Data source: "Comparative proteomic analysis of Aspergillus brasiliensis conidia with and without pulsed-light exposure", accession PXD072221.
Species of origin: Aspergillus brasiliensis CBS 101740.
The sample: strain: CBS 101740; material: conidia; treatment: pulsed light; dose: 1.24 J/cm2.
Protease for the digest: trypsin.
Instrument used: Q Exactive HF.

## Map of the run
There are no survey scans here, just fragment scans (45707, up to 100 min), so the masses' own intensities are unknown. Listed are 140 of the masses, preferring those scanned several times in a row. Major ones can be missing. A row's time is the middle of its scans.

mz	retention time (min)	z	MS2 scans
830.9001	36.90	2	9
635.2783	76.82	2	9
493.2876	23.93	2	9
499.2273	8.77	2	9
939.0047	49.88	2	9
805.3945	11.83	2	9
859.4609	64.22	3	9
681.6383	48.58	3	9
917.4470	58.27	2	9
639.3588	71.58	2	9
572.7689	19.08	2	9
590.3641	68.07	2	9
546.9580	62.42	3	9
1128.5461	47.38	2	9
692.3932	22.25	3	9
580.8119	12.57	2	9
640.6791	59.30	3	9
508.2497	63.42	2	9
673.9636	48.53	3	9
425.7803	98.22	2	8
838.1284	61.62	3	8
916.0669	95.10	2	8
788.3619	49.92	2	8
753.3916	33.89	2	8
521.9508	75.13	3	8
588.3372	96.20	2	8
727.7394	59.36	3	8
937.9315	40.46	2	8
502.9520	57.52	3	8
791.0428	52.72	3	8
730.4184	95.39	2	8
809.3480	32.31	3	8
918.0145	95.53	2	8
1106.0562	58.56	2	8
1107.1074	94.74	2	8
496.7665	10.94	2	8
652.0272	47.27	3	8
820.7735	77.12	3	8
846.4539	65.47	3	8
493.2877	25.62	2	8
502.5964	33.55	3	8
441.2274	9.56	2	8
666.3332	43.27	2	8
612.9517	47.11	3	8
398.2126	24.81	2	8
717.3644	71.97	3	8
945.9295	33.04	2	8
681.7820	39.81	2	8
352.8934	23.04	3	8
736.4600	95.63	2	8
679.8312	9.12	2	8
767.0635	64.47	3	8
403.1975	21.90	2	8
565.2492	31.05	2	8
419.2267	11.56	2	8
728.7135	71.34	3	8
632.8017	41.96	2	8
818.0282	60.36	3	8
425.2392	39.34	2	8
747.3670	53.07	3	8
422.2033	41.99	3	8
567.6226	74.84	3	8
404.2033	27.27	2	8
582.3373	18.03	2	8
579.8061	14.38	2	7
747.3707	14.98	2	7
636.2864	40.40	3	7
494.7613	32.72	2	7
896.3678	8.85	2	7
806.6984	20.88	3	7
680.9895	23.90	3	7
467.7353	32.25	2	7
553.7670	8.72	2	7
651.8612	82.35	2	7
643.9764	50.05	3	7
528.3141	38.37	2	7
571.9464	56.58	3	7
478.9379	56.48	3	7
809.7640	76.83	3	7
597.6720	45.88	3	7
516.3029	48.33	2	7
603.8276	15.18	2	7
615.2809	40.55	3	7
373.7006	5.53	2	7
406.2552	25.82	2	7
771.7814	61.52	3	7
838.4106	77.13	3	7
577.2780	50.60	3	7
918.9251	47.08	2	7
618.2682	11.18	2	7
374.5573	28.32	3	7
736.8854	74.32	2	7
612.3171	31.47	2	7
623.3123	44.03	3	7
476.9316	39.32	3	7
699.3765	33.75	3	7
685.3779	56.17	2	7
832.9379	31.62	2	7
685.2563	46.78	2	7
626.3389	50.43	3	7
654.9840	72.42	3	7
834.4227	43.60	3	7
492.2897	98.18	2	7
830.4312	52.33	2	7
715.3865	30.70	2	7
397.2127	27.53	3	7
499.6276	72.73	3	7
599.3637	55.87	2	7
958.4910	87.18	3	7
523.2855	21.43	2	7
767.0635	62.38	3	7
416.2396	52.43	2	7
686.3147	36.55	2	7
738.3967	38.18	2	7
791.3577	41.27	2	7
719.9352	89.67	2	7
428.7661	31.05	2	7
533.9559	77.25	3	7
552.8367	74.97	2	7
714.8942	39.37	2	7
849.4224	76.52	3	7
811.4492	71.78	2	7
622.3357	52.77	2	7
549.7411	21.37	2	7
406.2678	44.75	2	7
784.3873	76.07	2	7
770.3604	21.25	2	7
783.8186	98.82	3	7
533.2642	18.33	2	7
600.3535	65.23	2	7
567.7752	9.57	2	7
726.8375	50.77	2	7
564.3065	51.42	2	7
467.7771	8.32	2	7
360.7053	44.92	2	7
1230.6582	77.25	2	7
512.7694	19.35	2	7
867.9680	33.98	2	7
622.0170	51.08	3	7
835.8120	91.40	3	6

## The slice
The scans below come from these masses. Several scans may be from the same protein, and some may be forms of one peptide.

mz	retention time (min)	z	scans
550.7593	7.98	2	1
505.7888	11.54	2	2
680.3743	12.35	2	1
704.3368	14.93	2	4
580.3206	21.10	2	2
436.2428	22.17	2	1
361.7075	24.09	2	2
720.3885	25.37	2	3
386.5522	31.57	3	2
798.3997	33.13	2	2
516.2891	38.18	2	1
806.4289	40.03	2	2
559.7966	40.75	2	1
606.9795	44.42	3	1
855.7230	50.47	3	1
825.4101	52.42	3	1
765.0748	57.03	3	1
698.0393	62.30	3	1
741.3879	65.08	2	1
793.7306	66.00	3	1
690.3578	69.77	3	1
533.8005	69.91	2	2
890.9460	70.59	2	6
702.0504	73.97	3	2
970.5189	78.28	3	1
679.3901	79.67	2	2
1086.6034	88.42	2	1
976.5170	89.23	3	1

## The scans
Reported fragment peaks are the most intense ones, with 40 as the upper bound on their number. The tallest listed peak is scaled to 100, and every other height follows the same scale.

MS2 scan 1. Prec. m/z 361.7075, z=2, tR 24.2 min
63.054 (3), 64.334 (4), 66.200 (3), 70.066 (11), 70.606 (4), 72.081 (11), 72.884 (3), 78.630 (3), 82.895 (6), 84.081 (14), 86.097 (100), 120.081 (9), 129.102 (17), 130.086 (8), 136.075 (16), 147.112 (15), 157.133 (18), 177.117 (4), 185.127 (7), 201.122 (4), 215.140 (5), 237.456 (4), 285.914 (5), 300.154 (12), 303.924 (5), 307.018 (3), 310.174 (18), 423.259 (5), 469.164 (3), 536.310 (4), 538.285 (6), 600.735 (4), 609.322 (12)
ID: not identified

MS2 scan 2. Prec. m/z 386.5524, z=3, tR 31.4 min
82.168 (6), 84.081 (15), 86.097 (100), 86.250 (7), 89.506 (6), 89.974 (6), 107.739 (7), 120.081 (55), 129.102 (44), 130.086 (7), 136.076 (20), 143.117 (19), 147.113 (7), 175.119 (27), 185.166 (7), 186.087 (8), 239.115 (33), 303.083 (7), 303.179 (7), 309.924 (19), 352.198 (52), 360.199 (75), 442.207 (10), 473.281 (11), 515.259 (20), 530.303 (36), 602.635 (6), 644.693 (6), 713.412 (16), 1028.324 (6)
ID: THLYIGIGQR
Estimated confidence: 99%
Peak assignments:
86.097	imm(L/I)
360.199	y3
352.198	b3
530.303	y5
239.115	b2
175.119	y1
515.259	b4
136.076	imm(Y)
473.281	y4
186.087	GQ internal
303.179	y2

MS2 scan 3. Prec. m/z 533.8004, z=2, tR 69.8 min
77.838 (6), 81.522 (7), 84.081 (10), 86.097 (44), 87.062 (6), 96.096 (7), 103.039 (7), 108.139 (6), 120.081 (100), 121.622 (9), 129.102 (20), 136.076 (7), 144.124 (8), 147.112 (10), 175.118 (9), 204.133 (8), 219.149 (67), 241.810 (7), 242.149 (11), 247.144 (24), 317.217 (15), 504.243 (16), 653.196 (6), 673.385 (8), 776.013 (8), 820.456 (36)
ID: VFFDIQIGK
Estimated confidence: 99%
Peak assignments:
120.081	imm(F)
219.149	a2
86.097	imm(L/I)
820.456	y7
247.144	b2
129.102	y1-H2O
504.243	FDIQ internal
317.217	y3
242.149	IQ internal
147.112	y1
84.081	imm(K-NH3)
204.133	y2
673.385	y6

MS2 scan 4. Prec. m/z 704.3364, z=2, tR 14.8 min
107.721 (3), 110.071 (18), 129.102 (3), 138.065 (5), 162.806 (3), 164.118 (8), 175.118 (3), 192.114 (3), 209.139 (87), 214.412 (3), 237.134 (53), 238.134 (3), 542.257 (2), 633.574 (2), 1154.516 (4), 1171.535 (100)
ID: HVPNTTQEYYR
Estimated confidence: 60%
Peak assignments:
1171.535	y9
209.139	a2
237.134	b2
110.071	imm(H)
1154.516	y9-NH3
175.118	y1
542.257	PNTTQ internal

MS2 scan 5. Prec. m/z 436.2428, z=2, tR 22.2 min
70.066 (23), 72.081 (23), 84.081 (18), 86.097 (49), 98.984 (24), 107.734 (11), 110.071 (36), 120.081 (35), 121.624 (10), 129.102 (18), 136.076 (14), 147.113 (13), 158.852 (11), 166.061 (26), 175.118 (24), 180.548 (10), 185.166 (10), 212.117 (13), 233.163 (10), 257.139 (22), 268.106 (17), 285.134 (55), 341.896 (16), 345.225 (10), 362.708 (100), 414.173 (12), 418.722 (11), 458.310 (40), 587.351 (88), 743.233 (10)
ID: FHELAVR
Estimated confidence: 99%
Peak assignments:
362.708	y6 2+
587.351	y5
285.134	b2
86.097	imm(L/I)
458.310	y4
110.071	imm(H)
120.081	imm(F)
175.118	y1
72.081	imm(V)
257.139	a2
414.173	b3
345.225	y3

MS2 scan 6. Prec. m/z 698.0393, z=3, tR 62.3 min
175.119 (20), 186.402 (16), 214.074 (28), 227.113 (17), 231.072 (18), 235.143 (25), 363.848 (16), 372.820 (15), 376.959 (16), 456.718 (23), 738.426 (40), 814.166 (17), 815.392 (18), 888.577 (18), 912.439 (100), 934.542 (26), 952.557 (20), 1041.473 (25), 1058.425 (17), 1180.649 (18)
ID: GRLPAGSVITVEPGIYFC[Carbamidomethyl]R
Estimated confidence: 90%
Peak assignments:
912.439	y7
738.426	b8
934.542	b10-H2O
1041.473	y8
456.718	y7 2+
175.119	y1
952.557	b10
1180.649	b12
815.392	y6

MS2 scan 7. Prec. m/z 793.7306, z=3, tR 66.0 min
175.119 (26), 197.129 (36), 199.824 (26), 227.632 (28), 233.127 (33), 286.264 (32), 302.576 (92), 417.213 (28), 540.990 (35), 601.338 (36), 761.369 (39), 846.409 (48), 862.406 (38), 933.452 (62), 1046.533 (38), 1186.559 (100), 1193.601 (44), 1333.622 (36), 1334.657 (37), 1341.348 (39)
ID: TATNEREIEAAFIATC[Carbamidomethyl]IANGAR
Estimated confidence: 90%
Peak assignments:
1186.559	b11
933.452	y9
1193.601	y11
761.369	y7
1046.533	y10
862.406	y8
1333.622	b12
601.338	y6
417.213	y4
175.119	y1

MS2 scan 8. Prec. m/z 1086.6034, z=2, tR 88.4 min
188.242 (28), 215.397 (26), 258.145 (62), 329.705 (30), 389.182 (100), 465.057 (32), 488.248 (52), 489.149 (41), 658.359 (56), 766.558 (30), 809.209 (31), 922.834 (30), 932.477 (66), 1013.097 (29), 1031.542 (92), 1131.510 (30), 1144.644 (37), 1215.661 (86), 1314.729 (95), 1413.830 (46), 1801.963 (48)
ID: SLGLPYQVVAIVSGALNNAASK
Estimated confidence: 90%
Peak assignments:
389.182	PYQ internal
1314.729	y14
1031.542	y11
1215.661	y13
932.477	y10
258.145	b3
488.248	PYQV internal
1801.963	y18
1144.644	y12

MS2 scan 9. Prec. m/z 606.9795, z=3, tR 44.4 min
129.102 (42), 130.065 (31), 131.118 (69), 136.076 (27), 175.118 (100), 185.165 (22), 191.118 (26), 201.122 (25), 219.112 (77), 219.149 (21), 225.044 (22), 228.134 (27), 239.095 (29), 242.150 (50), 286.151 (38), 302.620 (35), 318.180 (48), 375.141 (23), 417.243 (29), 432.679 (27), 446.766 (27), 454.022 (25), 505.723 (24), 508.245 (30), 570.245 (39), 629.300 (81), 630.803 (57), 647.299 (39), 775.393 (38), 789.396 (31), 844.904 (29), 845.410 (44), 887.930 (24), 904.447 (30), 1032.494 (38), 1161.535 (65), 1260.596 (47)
ID: LQAFVVEQEKDDLER
Estimated confidence: 99%
Peak assignments:
175.118	y1
629.300	y5-H2O
219.112	AF internal
1161.535	y9
630.803	y10 2+
242.150	b2
318.180	AFV internal
1260.596	y10
845.410	y14-NH3 2+ 13C
647.299	y5
286.151	y2-H2O
1032.494	y8
775.393	y6
789.396	y13 2+
904.447	y7
508.245	y8-NH3 2+
844.904	y14-NH3 2+
417.243	y3
191.118	AF-CO internal

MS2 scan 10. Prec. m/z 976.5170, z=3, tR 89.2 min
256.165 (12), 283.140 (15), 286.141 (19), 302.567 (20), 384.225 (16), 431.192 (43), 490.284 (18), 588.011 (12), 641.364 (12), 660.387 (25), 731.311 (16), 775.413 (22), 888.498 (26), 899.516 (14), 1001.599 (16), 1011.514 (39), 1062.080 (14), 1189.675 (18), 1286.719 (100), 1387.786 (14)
ID: IAAAGIDVWNPAFDVTPSTLIDGIITEK
Estimated confidence: 90%
Peak assignments:
1286.719	y12
431.192	PAFD internal
1011.514	b10
888.498	y8
660.387	y6
775.413	y7
490.284	y4
1189.675	y11
384.225	b5
1001.599	y9
283.140	NPA internal
1387.786	y13
256.165	b3

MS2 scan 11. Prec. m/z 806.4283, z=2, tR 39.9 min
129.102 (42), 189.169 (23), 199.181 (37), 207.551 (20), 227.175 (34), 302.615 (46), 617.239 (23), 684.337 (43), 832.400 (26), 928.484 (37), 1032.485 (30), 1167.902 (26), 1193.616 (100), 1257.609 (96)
ID: LIQPQTVVM[Oxidation]GQEPR
Estimated confidence: 60%
Peak assignments:
1193.616	b11-H2O
1257.609	y11
684.337	y12-H2O 2+
199.181	a2
227.175	b2
832.400	y7

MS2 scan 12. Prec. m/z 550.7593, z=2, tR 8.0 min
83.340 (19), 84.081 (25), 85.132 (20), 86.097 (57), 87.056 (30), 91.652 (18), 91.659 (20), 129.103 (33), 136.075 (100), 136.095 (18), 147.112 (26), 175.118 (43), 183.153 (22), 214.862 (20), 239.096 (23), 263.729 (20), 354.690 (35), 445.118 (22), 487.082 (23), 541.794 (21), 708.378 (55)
ID: no peptide assigned

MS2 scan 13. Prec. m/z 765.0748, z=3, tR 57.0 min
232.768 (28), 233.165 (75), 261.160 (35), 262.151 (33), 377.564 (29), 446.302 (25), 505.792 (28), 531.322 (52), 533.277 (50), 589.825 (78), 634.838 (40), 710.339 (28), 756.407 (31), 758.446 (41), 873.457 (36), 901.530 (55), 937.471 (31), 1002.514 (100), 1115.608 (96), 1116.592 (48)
ID: KHIEDVSQQLIEDNIVAVSR
Estimated confidence: 90%
Peak assignments:
1002.514	y9
1115.608	y10
531.322	y5
533.277	b9 2+
758.446	y7
262.151	y2
937.471	b8

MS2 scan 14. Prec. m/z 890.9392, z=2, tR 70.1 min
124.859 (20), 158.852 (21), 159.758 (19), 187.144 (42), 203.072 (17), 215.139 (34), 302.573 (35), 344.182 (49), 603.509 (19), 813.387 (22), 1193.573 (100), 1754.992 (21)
ID: TIEMLPDDQIESYVK
Estimated confidence: 60%
Peak assignments:
1193.573	y10
344.182	b3
187.144	a2
215.139	b2

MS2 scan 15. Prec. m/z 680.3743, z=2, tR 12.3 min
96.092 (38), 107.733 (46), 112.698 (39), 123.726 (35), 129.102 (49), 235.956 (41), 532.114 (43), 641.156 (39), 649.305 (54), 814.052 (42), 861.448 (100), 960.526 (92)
ID: GKDVVVLGC[Carbamidomethyl]EKR
Estimated confidence: 85%
Peak assignments:
861.448	y7
960.526	y8
649.305	y5

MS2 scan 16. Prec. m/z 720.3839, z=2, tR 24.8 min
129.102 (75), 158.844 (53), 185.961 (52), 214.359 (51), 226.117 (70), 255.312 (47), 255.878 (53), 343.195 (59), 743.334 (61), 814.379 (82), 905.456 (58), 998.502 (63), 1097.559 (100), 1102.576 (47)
ID: GSVVVALAHSNTER
Estimated confidence: 90%
Peak assignments:
1097.559	y10
814.379	y7
226.117	b3-H2O
998.502	y9
743.334	y6
343.195	b4

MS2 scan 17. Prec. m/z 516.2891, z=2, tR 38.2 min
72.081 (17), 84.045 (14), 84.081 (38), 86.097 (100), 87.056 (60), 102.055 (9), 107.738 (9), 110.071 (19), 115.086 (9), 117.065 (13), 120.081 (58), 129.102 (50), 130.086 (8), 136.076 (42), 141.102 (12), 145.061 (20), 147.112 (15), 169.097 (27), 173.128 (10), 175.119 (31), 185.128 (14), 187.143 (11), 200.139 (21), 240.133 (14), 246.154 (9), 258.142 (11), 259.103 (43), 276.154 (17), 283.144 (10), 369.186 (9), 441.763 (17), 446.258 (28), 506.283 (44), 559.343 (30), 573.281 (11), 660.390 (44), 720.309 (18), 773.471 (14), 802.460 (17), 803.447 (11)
ID: SGNLTLGLEK
Estimated confidence: 99%
Peak assignments:
86.097	imm(L/I)
87.056	imm(N)
129.102	y1-H2O
660.390	y6
259.103	b3
84.081	imm(K-NH3)
559.343	y5
446.258	y4
145.061	b2
276.154	y2
147.112	y1
84.045	imm(E-H2O)
773.471	y7
117.065	a2
258.142	y2-H2O
102.055	imm(E)
130.086	y1-NH3

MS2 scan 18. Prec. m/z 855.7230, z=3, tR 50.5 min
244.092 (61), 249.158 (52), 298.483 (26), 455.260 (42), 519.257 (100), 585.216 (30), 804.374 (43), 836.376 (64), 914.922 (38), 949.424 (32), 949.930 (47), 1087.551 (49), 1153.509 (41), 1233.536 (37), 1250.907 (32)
ID: YLNEFPEPDEQDPKDLDPQM[Oxidation]K with an M+1 precursor
Estimated confidence: 55%
Peak assignments:
519.257	y4
836.376	y14 2+
244.092	NE internal
249.158	a2
1087.551	y9
949.930	y16 2+ 13C
455.260	y4-CH4SO
949.424	y16 2+
585.216	PDEQD internal

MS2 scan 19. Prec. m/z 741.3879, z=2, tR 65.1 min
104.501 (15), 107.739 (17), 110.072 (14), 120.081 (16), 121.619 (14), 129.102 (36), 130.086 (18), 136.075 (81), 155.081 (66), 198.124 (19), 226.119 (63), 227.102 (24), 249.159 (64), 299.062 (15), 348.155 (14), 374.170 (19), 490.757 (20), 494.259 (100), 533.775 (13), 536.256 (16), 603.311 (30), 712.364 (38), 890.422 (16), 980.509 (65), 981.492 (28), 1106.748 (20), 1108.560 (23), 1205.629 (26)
ID: YIPGAPEFIPYSK
Estimated confidence: 90%
Peak assignments:
494.259	y4
136.075	imm(Y)
155.081	PG internal
980.509	y8
249.159	a2
226.119	PGA internal
129.102	y1-H2O
603.311	y11 2+
1205.629	y11
227.102	PE internal
1108.560	y10
490.757	y8 2+
374.170	PEF internal
130.086	y1-NH3
120.081	imm(F)
348.155	PYS internal

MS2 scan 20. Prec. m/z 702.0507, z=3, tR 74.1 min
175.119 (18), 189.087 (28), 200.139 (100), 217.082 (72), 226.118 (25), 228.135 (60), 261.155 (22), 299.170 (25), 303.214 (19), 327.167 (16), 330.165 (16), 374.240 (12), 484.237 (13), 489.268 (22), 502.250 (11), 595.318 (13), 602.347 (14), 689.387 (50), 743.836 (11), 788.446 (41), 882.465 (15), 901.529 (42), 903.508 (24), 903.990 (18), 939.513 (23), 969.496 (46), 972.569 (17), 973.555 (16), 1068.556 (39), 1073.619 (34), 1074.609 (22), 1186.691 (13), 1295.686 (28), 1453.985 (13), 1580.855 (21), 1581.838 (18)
ID: NIAPQTLANLVSSSLYEKR
Estimated confidence: 99%
Peak assignments:
200.139	a2
228.135	b2
969.496	y8
1068.556	y9
1295.686	y11
226.118	PQ internal
299.170	b3
1580.855	y14
303.214	y2
175.119	y1
327.167	PQT internal
882.465	y7
595.318	y4
Further peaks fit a co-eluting peptide: SELTALVSIDLNK (2+, m/z 701.89): b2 217.082, y2 261.155, b3 330.165, y3 374.240, y4 489.268, b5 502.250, y5 602.347, y7 788.446, y8 901.529, y9 972.569, y10 1073.619

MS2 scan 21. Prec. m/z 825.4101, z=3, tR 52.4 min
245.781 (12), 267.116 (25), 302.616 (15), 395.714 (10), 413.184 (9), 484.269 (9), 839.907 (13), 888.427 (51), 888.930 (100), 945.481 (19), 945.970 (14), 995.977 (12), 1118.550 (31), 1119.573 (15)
ID: WWPILDDKDQPVGEM[Oxidation]LMRAR with an M+2 precursor
Estimated confidence: 25%
Could also be: WWPILDDKDQPVGEMLM[Oxidation]RAR with an M+2 precursor (confidence 25%)
Peak assignments (first sequence):
888.930	y15 2+
945.481	y16 2+

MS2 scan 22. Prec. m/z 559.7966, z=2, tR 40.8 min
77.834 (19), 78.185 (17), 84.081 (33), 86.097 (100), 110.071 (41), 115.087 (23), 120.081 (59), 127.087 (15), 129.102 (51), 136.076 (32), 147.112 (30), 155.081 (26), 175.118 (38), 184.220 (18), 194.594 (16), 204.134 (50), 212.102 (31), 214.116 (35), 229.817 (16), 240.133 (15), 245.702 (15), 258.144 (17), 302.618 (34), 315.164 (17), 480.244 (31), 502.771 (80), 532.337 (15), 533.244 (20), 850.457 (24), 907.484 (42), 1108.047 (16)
ID: GGPGGSIIFEGK
Estimated confidence: 95%
Peak assignments:
86.097	imm(L/I)
502.771	y10 2+
120.081	imm(F)
129.102	y1-H2O
204.134	y2
907.484	y9
84.081	imm(K-NH3)
212.102	b3
480.244	y4
147.112	y1
155.081	GP internal
850.457	y8
315.164	y3-H2O
258.144	GSI internal
240.133	GSI-H2O internal
127.087	GP-CO internal

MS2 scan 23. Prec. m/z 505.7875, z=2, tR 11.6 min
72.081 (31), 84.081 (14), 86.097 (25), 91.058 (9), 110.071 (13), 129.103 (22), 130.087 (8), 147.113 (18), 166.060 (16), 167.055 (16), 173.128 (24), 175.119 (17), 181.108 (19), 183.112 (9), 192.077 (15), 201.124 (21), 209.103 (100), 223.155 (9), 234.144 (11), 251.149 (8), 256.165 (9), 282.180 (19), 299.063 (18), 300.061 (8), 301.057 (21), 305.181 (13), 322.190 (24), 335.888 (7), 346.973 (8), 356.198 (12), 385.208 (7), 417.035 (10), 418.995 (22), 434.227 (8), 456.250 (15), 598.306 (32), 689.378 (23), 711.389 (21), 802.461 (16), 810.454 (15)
ID: AHIAAIEASK
Estimated confidence: 99%
Peak assignments:
209.103	b2
86.097	imm(L/I)
322.190	b3
689.378	y7
129.103	y1-H2O
181.108	a2
147.113	y1
802.461	y8
84.081	imm(K-NH3)
305.181	y3
110.071	imm(H)
234.144	y2
256.165	IAA internal
434.227	y4
130.087	y1-NH3
385.208	AAIE internal

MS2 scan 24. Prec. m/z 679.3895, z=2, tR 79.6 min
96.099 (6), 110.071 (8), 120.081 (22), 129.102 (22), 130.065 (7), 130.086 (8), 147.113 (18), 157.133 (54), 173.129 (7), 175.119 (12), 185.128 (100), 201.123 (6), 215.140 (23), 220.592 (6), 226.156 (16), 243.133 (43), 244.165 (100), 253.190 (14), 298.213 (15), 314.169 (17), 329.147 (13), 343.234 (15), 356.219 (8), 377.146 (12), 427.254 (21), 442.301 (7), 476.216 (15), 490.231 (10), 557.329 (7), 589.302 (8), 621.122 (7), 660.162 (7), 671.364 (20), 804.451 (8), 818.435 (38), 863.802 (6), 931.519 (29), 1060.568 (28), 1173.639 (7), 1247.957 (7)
ID: IALELFNDVVPK
Estimated confidence: 99%
Peak assignments:
244.165	y2
185.128	b2
157.133	a2
243.133	LE internal
818.435	y7
931.519	y8
1060.568	y9
215.140	LE-CO internal
120.081	imm(F)
129.102	y1-H2O
427.254	b4
671.364	y6
147.113	y1
314.169	ALE internal
226.156	y2-H2O
298.213	b3
343.234	y3
476.216	FNDV internal
329.147	NDV internal
377.146	FND internal
490.231	LFND internal
356.219	LEL internal
130.086	y1-NH3
442.301	y4
1173.639	y10
557.329	y5

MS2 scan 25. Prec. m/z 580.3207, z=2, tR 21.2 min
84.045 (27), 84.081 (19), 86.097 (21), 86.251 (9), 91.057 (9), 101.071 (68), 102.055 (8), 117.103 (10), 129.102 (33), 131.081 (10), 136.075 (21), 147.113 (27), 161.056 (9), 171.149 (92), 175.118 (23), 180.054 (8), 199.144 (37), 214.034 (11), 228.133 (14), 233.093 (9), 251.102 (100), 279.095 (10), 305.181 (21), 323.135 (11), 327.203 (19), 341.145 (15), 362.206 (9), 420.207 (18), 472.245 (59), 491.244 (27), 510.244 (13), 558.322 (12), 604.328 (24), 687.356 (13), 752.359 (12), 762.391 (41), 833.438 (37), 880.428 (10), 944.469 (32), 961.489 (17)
ID: VVQAGTLADASK
Estimated confidence: 99%
Peak assignments:
171.149	a2
101.071	imm(Q)
472.245	y10-H2O 2+
762.391	y8
199.144	b2
833.438	y9
129.102	y1-H2O
944.469	y10-NH3
84.045	imm(Q-NH3)
147.113	y1
491.244	y5
604.328	y6
86.097	imm(L/I)
305.181	y3
327.203	b3
84.081	imm(K-NH3)
420.207	y4
961.489	y10
228.133	VQ internal
687.356	y7-H2O

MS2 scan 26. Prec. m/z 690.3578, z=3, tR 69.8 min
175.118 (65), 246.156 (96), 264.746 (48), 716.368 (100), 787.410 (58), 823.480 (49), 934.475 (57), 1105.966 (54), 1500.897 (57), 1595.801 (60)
ID: IAMVDNHAVLAFAGLNADAR
Estimated confidence: 90%
Peak assignments:
716.368	y7
246.156	y2
175.118	y1
787.410	y8
934.475	y9

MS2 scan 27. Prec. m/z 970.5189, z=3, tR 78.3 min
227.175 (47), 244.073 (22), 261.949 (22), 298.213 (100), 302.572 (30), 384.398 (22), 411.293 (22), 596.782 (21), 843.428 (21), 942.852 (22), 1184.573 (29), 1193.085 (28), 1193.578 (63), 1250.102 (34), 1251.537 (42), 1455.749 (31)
ID: IIAIIGATGNQGSSVAHTFLNAPNWTVR with an M+1 precursor
Estimated confidence: 40%
Could also be: IIAIIGATGN[Deamidated]QGSSVAHTFLNAPNWTVR (confidence 15%)
Peak assignments (first sequence):
298.213	b3
1193.578	y23 2+ 13C
227.175	b2
1455.749	y12
1184.573	y23-NH3 2+
1193.085	y23 2+
411.293	b4

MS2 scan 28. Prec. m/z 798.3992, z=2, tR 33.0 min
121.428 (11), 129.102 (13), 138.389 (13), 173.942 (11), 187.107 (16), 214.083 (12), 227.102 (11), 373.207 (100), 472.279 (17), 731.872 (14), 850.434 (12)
ID: VSGSSNTLNYTVPEK
Estimated confidence: 90%
Peak assignments:
373.207	y3
472.279	y4
187.107	b2
129.102	y1-H2O
850.434	y7
227.102	PE internal

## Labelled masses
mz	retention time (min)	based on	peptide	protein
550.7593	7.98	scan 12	unknown	-
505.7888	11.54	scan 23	AHIAAIEASK	Probable Xaa-Pro aminopeptidase PEPP (A0A1L9U7G4)
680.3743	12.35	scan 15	GKDVVVLGC[Carbamidomethyl]EKR	Proteasome subunit alpha type (A0A1L9UVM6)
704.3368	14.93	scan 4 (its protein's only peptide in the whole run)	HVPNTTQEYYR (uncertain)	Opsin (A0A1L9U483), if the peptide is right (rests on one peptide)
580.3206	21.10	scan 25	VVQAGTLADASK	CENP-V/GFA domain-containing protein (A0A1L9UNQ5)
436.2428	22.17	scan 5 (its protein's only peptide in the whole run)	FHELAVR	Ras-GAP domain-containing protein (A0A1L9UN94) (rests on one peptide)
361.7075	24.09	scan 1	unknown	-
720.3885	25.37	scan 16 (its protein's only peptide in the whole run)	GSVVVALAHSNTER	NGG1 interacting factor Nif3 (A0A1L9UNI7) (rests on one peptide)
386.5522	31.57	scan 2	THLYIGIGQR	Multicopper oxidase (A0A1L9UEW8)
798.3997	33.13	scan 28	VSGSSNTLNYTVPEK	CENP-V/GFA domain-containing protein (A0A1L9UNQ5)
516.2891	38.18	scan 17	SGNLTLGLEK	peptidylprolyl isomerase (A0A1L9ULU1)
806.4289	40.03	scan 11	LIQPQTVVM[Oxidation]GQEPR (uncertain)	MPN domain-containing protein (A0A1L9UM79), if the peptide is right
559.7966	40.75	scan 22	GGPGGSIIFEGK	K Homology domain-containing protein (A0A1L9V1Q4)
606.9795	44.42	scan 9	LQAFVVEQEKDDLER	K Homology domain-containing protein (A0A1L9V1Q4)
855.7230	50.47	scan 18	YLNEFPEPDEQDPKDLDPQM[Oxidation]K with an M+1 precursor (uncertain)	peptidylprolyl isomerase (A0A1L9ULU1), if the peptide is right
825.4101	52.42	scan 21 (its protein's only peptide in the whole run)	WWPILDDKDQPVGEM[Oxidation]LMRAR with an M+2 precursor (only a guess)	Ras-GAP domain-containing protein (A0A1L9UN94), if the peptide is right (rests on one peptide)
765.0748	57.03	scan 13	KHIEDVSQQLIEDNIVAVSR	MPN domain-containing protein (A0A1L9UM79)
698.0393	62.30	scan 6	GRLPAGSVITVEPGIYFC[Carbamidomethyl]R	Probable Xaa-Pro aminopeptidase PEPP (A0A1L9U7G4)
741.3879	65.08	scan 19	YIPGAPEFIPYSK	serine--tRNA ligase (A0A1L9UAU1)
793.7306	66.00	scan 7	TATNEREIEAAFIATC[Carbamidomethyl]IANGAR	Probable Xaa-Pro aminopeptidase PEPP (A0A1L9U7G4)
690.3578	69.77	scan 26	IAMVDNHAVLAFAGLNADAR	Proteasome subunit alpha type (A0A1L9UVM6)
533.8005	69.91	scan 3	VFFDIQIGK	peptidylprolyl isomerase (A0A1L9ULU1)
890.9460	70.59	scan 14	TIEMLPDDQIESYVK (uncertain)	Proteasome subunit alpha type (A0A1L9UVM6), if the peptide is right
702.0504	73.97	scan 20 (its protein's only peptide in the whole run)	NIAPQTLANLVSSSLYEKR	Proteasome subunit beta (A0A1L9UI90) (rests on one peptide)
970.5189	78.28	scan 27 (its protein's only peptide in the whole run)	IIAIIGATGNQGSSVAHTFLNAPNWTVR with an M+1 precursor (only a guess)	NmrA-like domain-containing protein (A0A1L9U2G2), if the peptide is right (rests on one peptide)
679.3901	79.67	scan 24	IALELFNDVVPK	peptidylprolyl isomerase (A0A1L9ULU1)
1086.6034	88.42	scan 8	SLGLPYQVVAIVSGALNNAASK	serine--tRNA ligase (A0A1L9UAU1)
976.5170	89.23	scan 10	IAAAGIDVWNPAFDVTPSTLIDGIITEK	MRI1

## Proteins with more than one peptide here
- Scans 3, 17 and 24: 3 peptides of peptidylprolyl isomerase (ASPBRDRAFT_548344, A0A1L9ULU1). These scans cover residues 10-18, 24-35 and 229-238 of its 373 residues. Scan 18 may belong here too.
- Scans 6, 7 and 23: 3 peptides of Probable Xaa-Pro aminopeptidase PEPP (ASPBRDRAFT_135871, A0A1L9U7G4). These scans cover residues 192-223 and 387-405 of its 466 residues.
- Scans 8 and 19: 2 peptides of serine--tRNA ligase (ASPBRDRAFT_184768, A0A1L9UAU1). These scans cover residues 322-343 and 427-439 of its 474 residues.
- Scans 9 and 22: 2 peptides of K Homology domain-containing protein (ASPBRDRAFT_249788, A0A1L9V1Q4). These scans cover residues 187-198 and 704-718 of its 1311 residues.
- Scans 15 and 26: 2 peptides of Proteasome subunit alpha type (ASPBRDRAFT_26327, A0A1L9UVM6). These scans cover residues 38-49 and 64-83 of its 298 residues. Scan 14 may belong here too.
- Scans 25 and 28: 2 peptides of CENP-V/GFA domain-containing protein (ASPBRDRAFT_121319, A0A1L9UNQ5). These scans cover residues 35-49 and 97-108 of its 138 residues.